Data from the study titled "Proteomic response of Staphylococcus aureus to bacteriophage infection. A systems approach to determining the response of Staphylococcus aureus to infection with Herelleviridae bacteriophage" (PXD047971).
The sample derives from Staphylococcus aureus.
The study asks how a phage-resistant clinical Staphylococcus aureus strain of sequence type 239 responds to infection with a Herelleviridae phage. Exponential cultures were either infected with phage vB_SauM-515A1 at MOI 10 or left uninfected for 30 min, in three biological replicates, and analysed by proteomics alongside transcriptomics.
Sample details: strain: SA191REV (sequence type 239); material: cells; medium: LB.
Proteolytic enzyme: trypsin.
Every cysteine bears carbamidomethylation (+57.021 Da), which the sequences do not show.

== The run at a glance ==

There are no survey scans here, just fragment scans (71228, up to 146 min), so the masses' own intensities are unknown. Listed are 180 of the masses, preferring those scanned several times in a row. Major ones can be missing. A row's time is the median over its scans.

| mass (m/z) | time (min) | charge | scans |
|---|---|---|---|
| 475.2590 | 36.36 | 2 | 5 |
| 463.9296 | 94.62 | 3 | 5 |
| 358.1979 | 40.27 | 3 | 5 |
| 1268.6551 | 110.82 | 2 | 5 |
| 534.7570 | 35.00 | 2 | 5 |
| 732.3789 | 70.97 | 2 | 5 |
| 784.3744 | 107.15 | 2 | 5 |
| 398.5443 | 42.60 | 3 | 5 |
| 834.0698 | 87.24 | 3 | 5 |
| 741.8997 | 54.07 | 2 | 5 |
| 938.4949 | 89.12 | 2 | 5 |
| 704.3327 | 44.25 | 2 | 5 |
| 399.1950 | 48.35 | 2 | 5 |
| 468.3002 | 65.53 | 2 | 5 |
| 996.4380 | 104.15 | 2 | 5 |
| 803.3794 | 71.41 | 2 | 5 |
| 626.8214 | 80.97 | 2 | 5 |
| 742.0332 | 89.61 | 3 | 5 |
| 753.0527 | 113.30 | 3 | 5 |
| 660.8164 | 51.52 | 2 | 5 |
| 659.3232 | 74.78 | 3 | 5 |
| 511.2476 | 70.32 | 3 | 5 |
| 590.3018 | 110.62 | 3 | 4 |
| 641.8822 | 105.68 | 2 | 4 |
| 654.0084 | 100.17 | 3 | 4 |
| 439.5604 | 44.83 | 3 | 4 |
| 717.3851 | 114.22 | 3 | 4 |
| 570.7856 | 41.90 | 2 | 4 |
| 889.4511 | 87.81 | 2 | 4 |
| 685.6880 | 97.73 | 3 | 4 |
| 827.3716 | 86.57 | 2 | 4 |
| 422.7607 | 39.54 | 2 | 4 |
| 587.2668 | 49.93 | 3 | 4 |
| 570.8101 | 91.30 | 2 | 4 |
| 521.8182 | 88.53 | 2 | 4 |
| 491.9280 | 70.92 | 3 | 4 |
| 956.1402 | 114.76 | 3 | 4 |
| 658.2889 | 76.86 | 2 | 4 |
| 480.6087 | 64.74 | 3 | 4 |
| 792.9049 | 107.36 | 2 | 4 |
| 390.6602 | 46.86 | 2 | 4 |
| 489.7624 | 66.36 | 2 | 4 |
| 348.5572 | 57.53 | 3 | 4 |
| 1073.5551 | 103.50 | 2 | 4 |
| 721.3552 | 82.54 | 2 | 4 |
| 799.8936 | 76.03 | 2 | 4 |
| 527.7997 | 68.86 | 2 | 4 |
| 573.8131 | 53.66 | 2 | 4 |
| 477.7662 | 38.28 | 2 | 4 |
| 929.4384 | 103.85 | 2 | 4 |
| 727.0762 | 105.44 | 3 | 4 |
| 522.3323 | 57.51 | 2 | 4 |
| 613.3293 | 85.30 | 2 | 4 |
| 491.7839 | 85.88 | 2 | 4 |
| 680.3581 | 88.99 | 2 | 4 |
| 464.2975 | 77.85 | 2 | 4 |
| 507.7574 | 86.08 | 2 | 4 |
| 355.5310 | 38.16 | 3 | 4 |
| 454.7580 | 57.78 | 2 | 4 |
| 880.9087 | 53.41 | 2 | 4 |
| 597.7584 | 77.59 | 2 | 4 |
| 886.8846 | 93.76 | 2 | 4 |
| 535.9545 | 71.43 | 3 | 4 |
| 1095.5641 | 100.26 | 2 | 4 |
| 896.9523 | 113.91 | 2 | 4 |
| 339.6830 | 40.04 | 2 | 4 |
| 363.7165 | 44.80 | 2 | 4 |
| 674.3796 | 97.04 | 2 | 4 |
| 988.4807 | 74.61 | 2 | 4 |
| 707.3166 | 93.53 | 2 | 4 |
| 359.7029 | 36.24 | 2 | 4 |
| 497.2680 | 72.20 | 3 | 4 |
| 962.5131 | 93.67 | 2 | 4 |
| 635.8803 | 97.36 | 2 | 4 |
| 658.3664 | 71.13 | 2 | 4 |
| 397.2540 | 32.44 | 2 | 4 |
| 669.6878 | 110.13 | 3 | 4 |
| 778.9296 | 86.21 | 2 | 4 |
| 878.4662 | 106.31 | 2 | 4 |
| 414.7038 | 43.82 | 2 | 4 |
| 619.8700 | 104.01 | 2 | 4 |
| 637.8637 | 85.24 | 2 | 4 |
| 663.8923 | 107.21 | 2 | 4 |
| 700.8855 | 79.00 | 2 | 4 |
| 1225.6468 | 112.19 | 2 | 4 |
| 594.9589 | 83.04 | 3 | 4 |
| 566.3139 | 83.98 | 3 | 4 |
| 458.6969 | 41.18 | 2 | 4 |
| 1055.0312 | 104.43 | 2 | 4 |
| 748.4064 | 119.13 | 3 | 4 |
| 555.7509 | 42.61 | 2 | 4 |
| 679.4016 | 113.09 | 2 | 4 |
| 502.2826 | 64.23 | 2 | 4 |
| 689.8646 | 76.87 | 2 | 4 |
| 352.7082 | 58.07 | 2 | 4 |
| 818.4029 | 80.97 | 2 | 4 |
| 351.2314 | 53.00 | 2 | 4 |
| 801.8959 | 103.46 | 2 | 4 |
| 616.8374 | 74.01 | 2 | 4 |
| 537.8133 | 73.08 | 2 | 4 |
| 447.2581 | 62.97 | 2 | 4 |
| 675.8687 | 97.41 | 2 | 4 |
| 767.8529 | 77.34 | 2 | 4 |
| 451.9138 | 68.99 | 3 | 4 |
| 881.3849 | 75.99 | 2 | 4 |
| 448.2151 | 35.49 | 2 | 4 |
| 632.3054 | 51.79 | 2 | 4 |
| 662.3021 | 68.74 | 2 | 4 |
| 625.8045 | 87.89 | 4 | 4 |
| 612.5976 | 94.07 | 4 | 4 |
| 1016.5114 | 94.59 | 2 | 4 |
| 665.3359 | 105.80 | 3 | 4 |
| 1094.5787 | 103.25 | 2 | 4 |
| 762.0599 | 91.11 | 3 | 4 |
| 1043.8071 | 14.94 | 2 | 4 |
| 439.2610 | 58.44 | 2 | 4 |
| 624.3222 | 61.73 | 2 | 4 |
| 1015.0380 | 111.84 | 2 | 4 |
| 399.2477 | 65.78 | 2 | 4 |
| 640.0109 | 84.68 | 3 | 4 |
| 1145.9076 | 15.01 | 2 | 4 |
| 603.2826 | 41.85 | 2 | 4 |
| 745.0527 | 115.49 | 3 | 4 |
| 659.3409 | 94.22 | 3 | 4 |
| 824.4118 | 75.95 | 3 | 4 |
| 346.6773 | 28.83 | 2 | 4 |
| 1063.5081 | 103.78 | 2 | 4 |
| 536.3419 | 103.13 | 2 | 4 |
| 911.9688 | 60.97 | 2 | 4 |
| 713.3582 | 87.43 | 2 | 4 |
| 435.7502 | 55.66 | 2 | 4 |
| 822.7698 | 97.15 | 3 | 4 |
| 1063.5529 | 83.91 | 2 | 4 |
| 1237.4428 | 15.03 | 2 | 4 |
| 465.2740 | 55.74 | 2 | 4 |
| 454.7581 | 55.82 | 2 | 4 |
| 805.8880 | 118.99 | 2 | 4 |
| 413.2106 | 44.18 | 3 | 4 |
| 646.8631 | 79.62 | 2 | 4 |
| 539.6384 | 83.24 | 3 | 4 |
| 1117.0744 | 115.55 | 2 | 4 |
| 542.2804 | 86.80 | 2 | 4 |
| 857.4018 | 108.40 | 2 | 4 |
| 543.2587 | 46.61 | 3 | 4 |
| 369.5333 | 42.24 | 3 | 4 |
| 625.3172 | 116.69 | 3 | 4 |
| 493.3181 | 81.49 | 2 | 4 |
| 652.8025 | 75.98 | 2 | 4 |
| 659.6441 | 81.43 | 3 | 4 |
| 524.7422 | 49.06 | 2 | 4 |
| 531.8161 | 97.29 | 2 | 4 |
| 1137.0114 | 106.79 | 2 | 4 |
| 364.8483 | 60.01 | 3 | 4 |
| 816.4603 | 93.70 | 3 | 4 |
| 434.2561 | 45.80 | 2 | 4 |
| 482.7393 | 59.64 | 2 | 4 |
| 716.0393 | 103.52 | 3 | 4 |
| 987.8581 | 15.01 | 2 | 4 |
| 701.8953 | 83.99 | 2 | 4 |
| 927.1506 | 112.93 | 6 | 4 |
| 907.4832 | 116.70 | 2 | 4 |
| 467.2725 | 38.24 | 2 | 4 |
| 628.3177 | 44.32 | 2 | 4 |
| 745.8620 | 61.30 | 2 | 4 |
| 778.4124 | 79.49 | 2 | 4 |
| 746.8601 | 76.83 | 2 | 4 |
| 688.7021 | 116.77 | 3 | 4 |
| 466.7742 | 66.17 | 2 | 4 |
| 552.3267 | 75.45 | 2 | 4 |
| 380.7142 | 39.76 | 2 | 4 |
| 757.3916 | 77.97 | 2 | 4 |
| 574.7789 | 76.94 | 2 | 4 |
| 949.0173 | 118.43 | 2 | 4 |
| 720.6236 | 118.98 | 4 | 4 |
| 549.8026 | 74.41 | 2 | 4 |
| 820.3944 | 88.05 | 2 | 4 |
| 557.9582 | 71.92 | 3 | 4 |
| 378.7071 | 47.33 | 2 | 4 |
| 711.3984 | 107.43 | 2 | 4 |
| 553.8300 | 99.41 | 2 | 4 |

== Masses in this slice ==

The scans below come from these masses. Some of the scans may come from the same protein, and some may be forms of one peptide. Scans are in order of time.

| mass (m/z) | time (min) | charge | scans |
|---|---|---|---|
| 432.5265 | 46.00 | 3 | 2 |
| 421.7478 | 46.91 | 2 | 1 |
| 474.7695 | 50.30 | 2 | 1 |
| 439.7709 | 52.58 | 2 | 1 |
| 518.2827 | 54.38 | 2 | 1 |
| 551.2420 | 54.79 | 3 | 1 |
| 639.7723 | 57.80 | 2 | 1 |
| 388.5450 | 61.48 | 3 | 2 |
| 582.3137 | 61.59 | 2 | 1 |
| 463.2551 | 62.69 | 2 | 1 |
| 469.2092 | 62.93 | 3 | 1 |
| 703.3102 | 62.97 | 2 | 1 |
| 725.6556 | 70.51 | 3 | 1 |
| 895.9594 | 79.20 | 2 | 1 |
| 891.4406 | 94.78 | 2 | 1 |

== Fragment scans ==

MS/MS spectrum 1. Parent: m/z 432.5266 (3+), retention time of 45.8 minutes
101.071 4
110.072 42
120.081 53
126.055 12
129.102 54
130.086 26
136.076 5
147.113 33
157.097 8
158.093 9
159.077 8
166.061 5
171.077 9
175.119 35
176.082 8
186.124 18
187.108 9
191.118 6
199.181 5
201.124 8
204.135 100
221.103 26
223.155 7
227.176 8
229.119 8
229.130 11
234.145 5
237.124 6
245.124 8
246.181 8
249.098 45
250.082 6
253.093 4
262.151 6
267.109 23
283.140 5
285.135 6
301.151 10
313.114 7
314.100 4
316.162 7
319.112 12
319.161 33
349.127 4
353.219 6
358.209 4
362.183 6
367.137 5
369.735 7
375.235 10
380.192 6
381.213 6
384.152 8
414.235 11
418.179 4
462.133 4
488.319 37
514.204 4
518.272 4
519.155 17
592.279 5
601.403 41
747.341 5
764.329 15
Peptide matches:
1. QSDAFNDHFSK: 0.99
Source protein: Signal transduction protein TRAP (traP, Q7A2Q4)
Peak identities: 147.113 y1 | 234.145 y2 | 381.213 y3 | 518.272 y4 | 747.341 y6 | 129.102 y1-H2O | 130.086 y1-NH3 | 313.114 b3-H2O | 314.100 b3-NH3 | 384.152 b4-H2O | 101.071 a1 | 367.137 internal NDH | 514.204 internal FNDH | 110.072 imm. H | 120.081 imm. F

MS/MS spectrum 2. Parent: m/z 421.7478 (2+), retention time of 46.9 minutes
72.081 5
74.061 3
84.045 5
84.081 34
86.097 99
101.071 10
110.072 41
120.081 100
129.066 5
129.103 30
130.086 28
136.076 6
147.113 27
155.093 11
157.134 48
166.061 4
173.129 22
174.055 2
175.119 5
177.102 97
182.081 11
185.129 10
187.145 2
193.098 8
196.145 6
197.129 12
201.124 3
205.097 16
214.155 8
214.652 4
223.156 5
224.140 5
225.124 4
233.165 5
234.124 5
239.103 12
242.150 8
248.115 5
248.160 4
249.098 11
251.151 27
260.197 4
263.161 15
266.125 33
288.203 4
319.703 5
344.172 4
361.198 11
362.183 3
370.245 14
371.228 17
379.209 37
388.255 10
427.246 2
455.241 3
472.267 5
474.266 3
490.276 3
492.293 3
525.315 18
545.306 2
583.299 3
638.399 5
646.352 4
Peptide matches:
1. GFLHQIK: 0.95
Source protein: Signal transduction protein TRAP (traP, Q7A2Q4)
Peak identities: 147.113 y1 | 260.197 y2 | 388.255 y3 | 525.315 y4 | 263.161 y4²⁺ | 638.399 y5 | 319.703 y5²⁺ | 205.097 b2 | 455.241 b4 | 583.299 b5 | 129.103 y1-H2O | 130.086 y1-NH3 | 370.245 y3-H2O | 371.228 y3-NH3 | 177.102 a2 | 427.246 a4 | 214.155 internal QI-CO | 223.156 internal LH-CO | 242.150 internal QI | 251.151 internal LH | 266.125 internal HQ | 379.209 internal LHQ | 492.293 internal LHQI | 84.045 imm. Q-NH3 | 84.081 imm. K-NH3 | 86.097 imm. L/I | 101.071 imm. Q | 110.072 imm. H | 120.081 imm. F

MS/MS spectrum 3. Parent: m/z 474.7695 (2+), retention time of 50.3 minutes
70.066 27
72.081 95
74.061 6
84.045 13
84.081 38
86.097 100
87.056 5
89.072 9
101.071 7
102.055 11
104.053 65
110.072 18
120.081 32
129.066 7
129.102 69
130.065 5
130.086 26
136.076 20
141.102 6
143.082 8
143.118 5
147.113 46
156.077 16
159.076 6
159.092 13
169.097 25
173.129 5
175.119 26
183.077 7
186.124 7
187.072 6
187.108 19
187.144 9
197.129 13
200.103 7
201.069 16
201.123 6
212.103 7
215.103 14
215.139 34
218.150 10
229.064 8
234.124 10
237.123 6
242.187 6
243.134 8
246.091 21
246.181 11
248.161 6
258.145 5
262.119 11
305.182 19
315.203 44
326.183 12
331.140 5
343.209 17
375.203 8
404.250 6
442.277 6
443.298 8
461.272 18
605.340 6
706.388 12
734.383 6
Peptide matches:
1. MNFLKPAK: 0.99
Source protein: Glycerol-3-phosphate transporter (glpT, A0A6A8FV35)
Peak identities: 147.113 y1 | 218.150 y2 | 315.203 y3 | 443.298 y4 | 246.091 b2 | 129.102 y1-H2O | 130.086 y1-NH3 | 201.123 y2-NH3 | 229.064 b2-NH3 | 375.203 internal NFL | 70.066 imm. P | 84.081 imm. K-NH3 | 86.097 imm. L/I | 87.056 imm. N | 104.053 imm. M | 120.081 imm. F
Likely co-fragmented peptide: VDSWGVGTK, charge 2, m/z 474.74; its peaks: 215.103 b2 | 248.161 y2 | 305.182 y3 | 404.250 y4 | 461.272 y5 | 734.383 y7

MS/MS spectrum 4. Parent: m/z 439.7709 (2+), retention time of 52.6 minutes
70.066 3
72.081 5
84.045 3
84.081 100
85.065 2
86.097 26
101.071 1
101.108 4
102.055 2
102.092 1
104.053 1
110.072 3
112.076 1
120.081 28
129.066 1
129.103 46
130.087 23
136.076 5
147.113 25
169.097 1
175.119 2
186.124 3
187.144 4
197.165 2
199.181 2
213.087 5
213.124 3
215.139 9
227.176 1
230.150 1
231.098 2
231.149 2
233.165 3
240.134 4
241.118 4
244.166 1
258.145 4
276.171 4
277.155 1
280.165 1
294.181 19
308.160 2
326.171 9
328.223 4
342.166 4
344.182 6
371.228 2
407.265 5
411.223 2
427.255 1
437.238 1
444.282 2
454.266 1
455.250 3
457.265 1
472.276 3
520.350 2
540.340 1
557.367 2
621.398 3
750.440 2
Peptide matches:
1. TKEILFK: 0.95
2. TKELLFK: 0.05
The I/L forms fit the peaks equally well.
Source protein: Glycerol-3-phosphate transporter (glpT, A0A6A8FV35)
Peak identities for the leading candidate: 147.113 y1 | 294.181 y2 | 407.265 y3 | 520.350 y4 | 230.150 b2 | 472.276 b4 | 129.103 y1-H2O | 130.087 y1-NH3 | 276.171 y2-H2O | 277.155 y2-NH3 | 213.124 b2-NH3 | 342.166 b3-NH3 | 454.266 b4-H2O | 455.250 b4-NH3 | 444.282 a4 | 371.228 internal KEI | 84.045 imm. E-H2O | 84.081 imm. K-NH3 | 86.097 imm. L/I | 101.108 imm. K | 102.055 imm. E | 120.081 imm. F

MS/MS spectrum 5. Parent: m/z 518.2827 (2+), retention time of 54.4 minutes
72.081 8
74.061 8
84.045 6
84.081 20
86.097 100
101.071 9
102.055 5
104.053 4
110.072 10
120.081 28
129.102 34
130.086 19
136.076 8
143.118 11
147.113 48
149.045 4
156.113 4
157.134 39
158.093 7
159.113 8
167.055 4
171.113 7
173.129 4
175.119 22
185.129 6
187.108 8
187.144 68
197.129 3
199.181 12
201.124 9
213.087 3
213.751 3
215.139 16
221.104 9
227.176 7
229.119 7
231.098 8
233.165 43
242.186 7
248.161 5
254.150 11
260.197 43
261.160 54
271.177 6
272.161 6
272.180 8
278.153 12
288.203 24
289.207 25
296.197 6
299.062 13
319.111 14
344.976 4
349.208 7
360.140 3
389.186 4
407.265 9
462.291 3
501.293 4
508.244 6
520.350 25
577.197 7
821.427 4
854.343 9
Peptide matches:
1. TLETELTTK: 0.70
2. TIETELTTK: 0.30
The I/L forms fit the peaks equally well.
Source protein: Glycerol-3-phosphate transporter (glpT, A0A6A8FV35)
Peak identities for the leading candidate: 147.113 y1 | 248.161 y2 | 349.208 y3 | 462.291 y4 | 821.427 y7 | 215.139 b2 | 129.102 y1-H2O | 130.086 y1-NH3 | 197.129 b2-H2O | 74.061 a1 | 187.144 a2 | 360.140 internal ETE | 84.045 imm. E-H2O | 84.081 imm. K-NH3 | 86.097 imm. L/I | 102.055 imm. E

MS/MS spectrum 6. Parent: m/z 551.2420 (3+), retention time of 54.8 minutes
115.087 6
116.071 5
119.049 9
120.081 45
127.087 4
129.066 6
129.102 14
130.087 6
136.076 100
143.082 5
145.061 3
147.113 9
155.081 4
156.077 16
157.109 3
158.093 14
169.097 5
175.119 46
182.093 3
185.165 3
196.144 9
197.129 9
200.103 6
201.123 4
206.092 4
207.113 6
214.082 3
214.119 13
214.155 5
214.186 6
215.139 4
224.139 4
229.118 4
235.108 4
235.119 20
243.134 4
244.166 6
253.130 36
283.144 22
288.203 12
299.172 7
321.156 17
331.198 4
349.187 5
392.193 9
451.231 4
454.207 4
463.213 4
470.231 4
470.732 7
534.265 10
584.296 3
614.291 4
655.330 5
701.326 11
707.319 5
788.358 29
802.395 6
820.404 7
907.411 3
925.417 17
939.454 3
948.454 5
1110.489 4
Peptide matches:
1. YFGSSGQHSSYFER: 0.99
Source protein: Signal transduction protein TRAP (traP, Q7A2Q4)
Peak identities: 175.119 y1 | 451.231 y3 | 614.291 y4 | 701.326 y5 | 788.358 y6 | 925.417 y7 | 463.213 y7²⁺ | 1110.489 y9 | 157.109 y1-H2O | 158.093 y1-NH3 | 907.411 y7-H2O | 454.207 y7-H2O²⁺ | 283.144 a2 | 145.061 internal GS | 120.081 imm. F | 136.076 imm. Y

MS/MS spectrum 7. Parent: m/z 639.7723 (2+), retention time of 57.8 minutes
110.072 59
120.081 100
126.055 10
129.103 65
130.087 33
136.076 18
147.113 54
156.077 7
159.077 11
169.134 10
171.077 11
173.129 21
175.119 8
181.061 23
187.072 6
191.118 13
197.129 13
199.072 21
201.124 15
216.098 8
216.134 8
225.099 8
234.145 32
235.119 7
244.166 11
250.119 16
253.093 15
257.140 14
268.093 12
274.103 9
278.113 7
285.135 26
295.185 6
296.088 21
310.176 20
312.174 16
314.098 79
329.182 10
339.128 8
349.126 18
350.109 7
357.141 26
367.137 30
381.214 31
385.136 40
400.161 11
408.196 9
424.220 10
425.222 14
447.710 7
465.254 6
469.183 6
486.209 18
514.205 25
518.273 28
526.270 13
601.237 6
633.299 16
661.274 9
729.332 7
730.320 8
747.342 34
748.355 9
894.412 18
Relative to scan 1, the neutral mass is about 17.03 Da lighter. Recurring here: that scan's y1, y2, y3, y4 and y6.
Peptide matches:
1. (pyro)-QSDAFNDHFSK: 0.99
Source protein: Signal transduction protein TRAP (traP, Q7A2Q4)
Peak identities: 147.113 y1 | 234.145 y2 | 381.214 y3 | 518.273 y4 | 633.299 y5 | 747.342 y6 | 894.412 y7 | 447.710 y7²⁺ | 199.072 b2 | 314.098 b3 | 385.136 b4 | 129.103 y1-H2O | 130.087 y1-NH3 | 216.134 y2-H2O | 729.332 y6-H2O | 730.320 y6-NH3 | 181.061 b2-H2O | 296.088 b3-H2O | 514.205 b9-H2O²⁺ | 171.077 a2 | 357.141 a4 | 159.077 internal DA-CO | 187.072 internal DA | 225.099 internal DH-CO | 253.093 internal DH | 257.140 internal HF-CO | 274.103 internal SDA | 285.135 internal HF | 367.137 internal NDH | 400.161 internal DHF | 110.072 imm. H | 120.081 imm. F

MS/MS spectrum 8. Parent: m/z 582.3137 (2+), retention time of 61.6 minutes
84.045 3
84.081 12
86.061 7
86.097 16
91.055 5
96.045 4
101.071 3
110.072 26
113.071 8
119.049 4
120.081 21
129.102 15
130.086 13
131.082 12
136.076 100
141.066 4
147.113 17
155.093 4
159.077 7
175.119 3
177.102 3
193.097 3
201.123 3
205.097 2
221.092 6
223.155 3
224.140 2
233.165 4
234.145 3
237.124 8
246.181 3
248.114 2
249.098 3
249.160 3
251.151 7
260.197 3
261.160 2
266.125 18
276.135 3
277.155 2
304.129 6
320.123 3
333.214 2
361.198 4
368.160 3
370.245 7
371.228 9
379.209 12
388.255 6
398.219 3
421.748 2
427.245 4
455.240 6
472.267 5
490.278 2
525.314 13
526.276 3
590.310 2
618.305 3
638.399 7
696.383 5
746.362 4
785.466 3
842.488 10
Compared with scan 2, this peptide measures about 321.13 Da heavier. Shared peaks include that scan's y1, y2, y3, y4 and y5.
Peptide matches:
1. GTYGFLHQIK: 0.99
Source protein: Signal transduction protein TRAP (traP, Q7A2Q4)
Peak identities: 147.113 y1 | 260.197 y2 | 388.255 y3 | 525.314 y4 | 638.399 y5 | 785.466 y6 | 842.488 y7 | 421.748 y7²⁺ | 159.077 b2 | 129.102 y1-H2O | 130.086 y1-NH3 | 370.245 y3-H2O | 371.228 y3-NH3 | 141.066 b2-H2O | 304.129 b3-H2O | 131.082 a2 | 177.102 internal GF-CO | 193.097 internal YG-CO | 205.097 internal GF | 221.092 internal YG | 223.155 internal LH-CO | 233.165 internal FL-CO | 251.151 internal LH | 261.160 internal FL | 266.125 internal HQ | 368.160 internal YGF | 379.209 internal LHQ | 398.219 internal FLH | 455.240 internal GFLH | 526.276 internal FLHQ | 84.045 imm. Q-NH3 | 84.081 imm. K-NH3 | 86.097 imm. L/I | 101.071 imm. Q | 110.072 imm. H | 120.081 imm. F | 136.076 imm. Y

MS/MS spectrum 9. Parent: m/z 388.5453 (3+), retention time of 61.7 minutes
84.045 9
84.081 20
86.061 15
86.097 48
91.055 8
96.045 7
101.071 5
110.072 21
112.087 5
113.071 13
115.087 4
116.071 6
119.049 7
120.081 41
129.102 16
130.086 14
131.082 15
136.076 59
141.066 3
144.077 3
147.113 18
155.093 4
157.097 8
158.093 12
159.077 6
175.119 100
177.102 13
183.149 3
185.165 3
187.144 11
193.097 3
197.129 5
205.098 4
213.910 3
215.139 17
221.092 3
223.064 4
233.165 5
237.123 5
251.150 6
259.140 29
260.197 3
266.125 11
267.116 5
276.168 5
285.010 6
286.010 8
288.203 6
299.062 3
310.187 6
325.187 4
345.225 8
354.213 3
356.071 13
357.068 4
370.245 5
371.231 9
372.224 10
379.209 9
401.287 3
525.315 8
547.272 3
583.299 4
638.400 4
The same neutral mass as scan 8, at another charge and at about the same time. Recurring here: that scan's b2, y1, y2, y4 and y5.
Peptide matches:
1. GTYGFLHQIK: 0.80
Source protein: Signal transduction protein TRAP (traP, Q7A2Q4), if the peptide is right
Peak identities: 147.113 y1 | 260.197 y2 | 525.315 y4 | 638.400 y5 | 159.077 b2 | 129.102 y1-H2O | 130.086 y1-NH3 | 370.245 y3-H2O | 371.231 y3-NH3 | 141.066 b2-H2O | 131.082 a2 | 379.209 internal LHQ | 84.045 imm. Q-NH3 | 84.081 imm. K-NH3 | 86.097 imm. L/I | 101.071 imm. Q | 110.072 imm. H | 120.081 imm. F | 136.076 imm. Y

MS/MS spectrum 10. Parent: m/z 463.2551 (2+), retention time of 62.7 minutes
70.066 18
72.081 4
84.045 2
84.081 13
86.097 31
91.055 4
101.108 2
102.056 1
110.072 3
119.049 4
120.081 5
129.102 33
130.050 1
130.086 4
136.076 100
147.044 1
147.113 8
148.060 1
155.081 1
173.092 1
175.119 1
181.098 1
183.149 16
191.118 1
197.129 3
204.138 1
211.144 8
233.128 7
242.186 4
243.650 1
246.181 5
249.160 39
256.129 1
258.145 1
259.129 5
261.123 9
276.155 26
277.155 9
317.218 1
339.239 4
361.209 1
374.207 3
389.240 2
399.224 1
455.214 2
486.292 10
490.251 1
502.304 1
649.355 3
Peptide matches:
1. YLYPIKE: 0.75
Source protein: Signal transduction protein TRAP (traP, Q7A2Q4), if the peptide is right
Peak identities: 148.060 y1 | 276.155 y2 | 389.240 y3 | 486.292 y4 | 243.650 y4²⁺ | 649.355 y5 | 277.155 b2 | 130.050 y1-H2O | 258.145 y2-H2O | 259.129 y2-NH3 | 249.160 a2 | 183.149 internal PI-CO | 211.144 internal PI | 233.128 internal YP-CO | 242.186 internal IK | 261.123 internal YP | 339.239 internal PIK | 374.207 internal LYP | 502.304 internal YPIK | 70.066 imm. P | 84.045 imm. E-H2O | 84.081 imm. K-NH3 | 86.097 imm. L/I | 101.108 imm. K | 102.056 imm. E | 136.076 imm. Y

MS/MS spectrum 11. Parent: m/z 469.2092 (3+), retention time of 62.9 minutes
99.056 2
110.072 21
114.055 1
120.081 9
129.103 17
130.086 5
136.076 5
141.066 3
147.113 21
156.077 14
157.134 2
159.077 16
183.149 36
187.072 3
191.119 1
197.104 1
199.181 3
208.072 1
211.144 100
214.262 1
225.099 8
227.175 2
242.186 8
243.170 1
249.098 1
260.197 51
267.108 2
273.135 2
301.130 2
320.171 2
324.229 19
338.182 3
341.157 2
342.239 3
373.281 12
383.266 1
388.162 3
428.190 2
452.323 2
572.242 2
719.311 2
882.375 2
Peptide matches:
1. DALSHYFGSSGQH: 0.95
Source protein: Signal transduction protein TRAP (traP, Q7A2Q4)
Peak identities: 156.077 y1 | 341.157 y3 | 428.190 y4 | 572.242 y6 | 719.311 y7 | 882.375 y8 | 187.072 b2 | 267.108 y2-NH3 | 159.077 a2 | 320.171 internal LSH-H2O | 338.182 internal LSH | 388.162 internal SHY | 110.072 imm. H | 120.081 imm. F | 136.076 imm. Y

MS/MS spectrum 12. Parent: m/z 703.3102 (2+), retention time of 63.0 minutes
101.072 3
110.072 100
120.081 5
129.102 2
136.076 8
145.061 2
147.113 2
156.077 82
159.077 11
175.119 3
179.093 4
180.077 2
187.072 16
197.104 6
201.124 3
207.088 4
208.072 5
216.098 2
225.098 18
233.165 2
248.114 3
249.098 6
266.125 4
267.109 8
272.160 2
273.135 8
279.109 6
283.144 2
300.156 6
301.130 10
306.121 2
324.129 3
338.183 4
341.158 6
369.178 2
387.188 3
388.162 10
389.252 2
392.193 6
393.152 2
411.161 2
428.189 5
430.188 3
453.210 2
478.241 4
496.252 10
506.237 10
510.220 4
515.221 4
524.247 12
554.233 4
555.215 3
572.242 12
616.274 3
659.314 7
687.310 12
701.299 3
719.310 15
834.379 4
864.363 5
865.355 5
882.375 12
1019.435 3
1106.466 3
Same neutral mass as scan 11, at another charge and at about the same time. The peaks in common include that scan's b2, y1, y3, y4, y6, y7 and y8.
Peptide matches:
1. DALSHYFGSSGQH: 0.99
Source protein: Signal transduction protein TRAP (traP, Q7A2Q4)
Peak identities: 156.077 y1 | 341.158 y3 | 428.189 y4 | 515.221 y5 | 572.242 y6 | 719.310 y7 | 882.375 y8 | 1019.435 y9 | 510.220 y9²⁺ | 1106.466 y10 | 187.072 b2 | 300.156 b3 | 387.188 b4 | 524.247 b5 | 687.310 b6 | 834.379 b7 | 266.125 y2-H2O | 267.109 y2-NH3 | 324.129 y3-NH3 | 411.161 y4-NH3 | 554.233 y6-H2O | 555.215 y6-NH3 | 701.299 y7-H2O | 864.363 y8-H2O | 865.355 y8-NH3 | 369.178 b4-H2O | 506.237 b5-H2O | 159.077 a2 | 272.160 a3 | 496.252 a5 | 659.314 a6 | 145.061 internal GS | 197.104 internal SH-CO | 201.124 internal LS | 207.088 internal SH-H2O | 225.098 internal SH | 273.135 internal HY-CO | 301.130 internal HY | 338.183 internal LSH | 388.162 internal SHY | 101.072 imm. Q | 110.072 imm. H | 120.081 imm. F | 136.076 imm. Y

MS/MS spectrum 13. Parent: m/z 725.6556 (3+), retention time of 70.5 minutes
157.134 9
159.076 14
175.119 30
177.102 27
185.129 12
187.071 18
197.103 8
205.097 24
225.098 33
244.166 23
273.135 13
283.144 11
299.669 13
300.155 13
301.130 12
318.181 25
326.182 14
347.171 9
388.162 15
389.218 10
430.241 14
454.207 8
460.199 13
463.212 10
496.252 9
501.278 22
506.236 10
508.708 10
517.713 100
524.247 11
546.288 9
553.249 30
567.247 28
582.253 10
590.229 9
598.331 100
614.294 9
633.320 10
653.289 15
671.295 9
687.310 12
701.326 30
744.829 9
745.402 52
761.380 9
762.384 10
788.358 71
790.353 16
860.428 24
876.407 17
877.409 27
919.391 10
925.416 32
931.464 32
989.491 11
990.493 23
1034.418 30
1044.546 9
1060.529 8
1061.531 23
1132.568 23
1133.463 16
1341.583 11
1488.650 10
Relative to scan 6, this peptide measures about 523.24 Da heavier. Recurring here: that scan's y1, y4, y5, y6, y7 and y7²⁺.
Peptide matches:
1. DALSHYFGSSGQHSSYFER: 0.99
Source protein: Signal transduction protein TRAP (traP, Q7A2Q4)
Peak identities: 175.119 y1 | 614.294 y4 | 701.326 y5 | 788.358 y6 | 925.416 y7 | 463.212 y7²⁺ | 1341.583 y12 | 671.295 y12²⁺ | 1488.650 y13 | 744.829 y13²⁺ | 187.071 b2 | 300.155 b3 | 524.247 b5 | 687.310 b6 | 454.207 y7-H2O²⁺ | 506.236 b5-H2O | 159.076 a2 | 496.252 a5 | 388.162 internal SHY
Likely co-fragmented peptide: GFIAALDQSGGSTPK, charge 2, m/z 724.87; its peaks: 205.097 b2 | 244.166 y2 | 318.181 b3 | 389.218 b4 | 546.288 y6 | 633.320 y7 | 761.380 y8 | 876.407 y9 | 989.491 y10 | 1060.529 y11

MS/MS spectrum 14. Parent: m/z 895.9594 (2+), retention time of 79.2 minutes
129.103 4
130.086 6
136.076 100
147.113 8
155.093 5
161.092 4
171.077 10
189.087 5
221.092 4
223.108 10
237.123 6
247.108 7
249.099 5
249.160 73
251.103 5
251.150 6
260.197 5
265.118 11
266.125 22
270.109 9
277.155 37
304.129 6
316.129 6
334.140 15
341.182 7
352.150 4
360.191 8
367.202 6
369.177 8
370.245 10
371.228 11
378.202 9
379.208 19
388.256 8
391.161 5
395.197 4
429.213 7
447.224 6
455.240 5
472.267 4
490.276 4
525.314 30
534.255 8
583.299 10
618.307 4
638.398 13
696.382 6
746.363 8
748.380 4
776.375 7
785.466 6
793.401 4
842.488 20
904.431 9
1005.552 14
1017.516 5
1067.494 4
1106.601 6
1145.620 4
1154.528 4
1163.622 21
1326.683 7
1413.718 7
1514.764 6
Against scan 8, the neutral mass is about 627.29 Da heavier. Shared peaks include scan 8's y1, y2, y3, y4, y5, y6 and y7.
Peptide matches:
1. LYTSYGTYGFLHQIK: 0.99
Source protein: Signal transduction protein TRAP (traP, Q7A2Q4)
Peak identities: 147.113 y1 | 260.197 y2 | 388.256 y3 | 525.314 y4 | 638.398 y5 | 785.466 y6 | 842.488 y7 | 1005.552 y8 | 1106.601 y9 | 1163.622 y10 | 1326.683 y11 | 1413.718 y12 | 1514.764 y13 | 277.155 b2 | 378.202 b3 | 129.103 y1-H2O | 130.086 y1-NH3 | 370.245 y3-H2O | 371.228 y3-NH3 | 1145.620 y10-H2O | 360.191 b3-H2O | 447.224 b4-H2O | 249.160 a2 | 161.092 internal TS-CO | 171.077 internal TS-H2O | 189.087 internal TS | 221.092 internal YG | 223.108 internal SY-CO | 237.123 internal YT-CO | 247.108 internal YT-H2O | 251.103 internal SY | 251.150 internal LH | 265.118 internal YT | 266.125 internal HQ | 334.140 internal YTS-H2O | 352.150 internal YTS | 379.208 internal LHQ | 455.240 internal GFLH | 136.076 imm. Y

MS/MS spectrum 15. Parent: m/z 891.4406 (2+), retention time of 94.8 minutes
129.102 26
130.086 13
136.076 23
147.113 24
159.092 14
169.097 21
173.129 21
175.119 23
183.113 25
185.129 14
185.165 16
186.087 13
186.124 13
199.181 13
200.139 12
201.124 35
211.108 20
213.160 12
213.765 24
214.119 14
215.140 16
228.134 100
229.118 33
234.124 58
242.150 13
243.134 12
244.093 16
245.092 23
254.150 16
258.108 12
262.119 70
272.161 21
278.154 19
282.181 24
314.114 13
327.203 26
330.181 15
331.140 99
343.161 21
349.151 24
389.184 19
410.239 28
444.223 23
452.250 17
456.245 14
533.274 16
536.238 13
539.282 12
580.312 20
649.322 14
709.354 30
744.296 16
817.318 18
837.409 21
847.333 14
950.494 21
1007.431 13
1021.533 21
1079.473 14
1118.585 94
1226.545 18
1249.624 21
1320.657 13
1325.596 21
Peptide matches:
1. NFSLAMPALQEQGFTK: 0.90
Source protein: Glycerol-3-phosphate transporter (glpT, A0A6A8FV35)
Peak identities: 147.113 y1 | 452.250 y4 | 580.312 y5 | 709.354 y6 | 837.409 y7 | 950.494 y8 | 1021.533 y9 | 1118.585 y10 | 1249.624 y11 | 1320.657 y12 | 262.119 b2 | 349.151 b3 | 533.274 b5 | 129.102 y1-H2O | 130.086 y1-NH3 | 245.092 b2-NH3 | 331.140 b3-H2O | 444.223 b4-H2O | 234.124 a2 | 254.150 internal SLA-H2O | 272.161 internal SLA | 282.181 internal PAL | 410.239 internal PALQ | 539.282 internal PALQE

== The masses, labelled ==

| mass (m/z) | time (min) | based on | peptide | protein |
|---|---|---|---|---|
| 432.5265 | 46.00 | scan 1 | QSDAFNDHFSK | traP |
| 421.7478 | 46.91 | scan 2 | GFLHQIK | traP |
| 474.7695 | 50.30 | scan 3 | MNFLKPAK | glpT |
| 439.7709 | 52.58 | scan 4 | TKEILFK | glpT |
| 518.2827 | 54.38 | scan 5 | TLETELTTK (I or L uncertain) | glpT |
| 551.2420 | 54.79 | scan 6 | YFGSSGQHSSYFER | traP |
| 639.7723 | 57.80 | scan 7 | (pyro)-QSDAFNDHFSK | traP |
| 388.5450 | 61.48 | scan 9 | GTYGFLHQIK (uncertain) | traP, if the peptide is right |
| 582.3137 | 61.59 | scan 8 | GTYGFLHQIK | traP |
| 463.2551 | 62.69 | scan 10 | YLYPIKE (uncertain) | traP, if the peptide is right |
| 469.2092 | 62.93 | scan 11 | DALSHYFGSSGQH | traP |
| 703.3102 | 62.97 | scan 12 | DALSHYFGSSGQH | traP |
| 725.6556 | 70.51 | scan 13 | DALSHYFGSSGQHSSYFER | traP |
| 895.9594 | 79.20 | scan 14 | LYTSYGTYGFLHQIK | traP |
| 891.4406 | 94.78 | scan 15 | NFSLAMPALQEQGFTK | glpT |

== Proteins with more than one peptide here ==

- Scans 1, 2, 6, 7, 8, 11, 12, 13 and 14: 7 peptides of Signal transduction protein TRAP (traP, Q7A2Q4). These scans cover residues 4-18 and 131-160 of its 167 residues. Scans 9 and 10 may belong here too.
- Scans 3, 4, 5 and 15: 4 peptides of Glycerol-3-phosphate transporter (glpT, A0A6A8FV35). These scans cover residues 1-8, 46-61 and 241-254 of its 456 residues.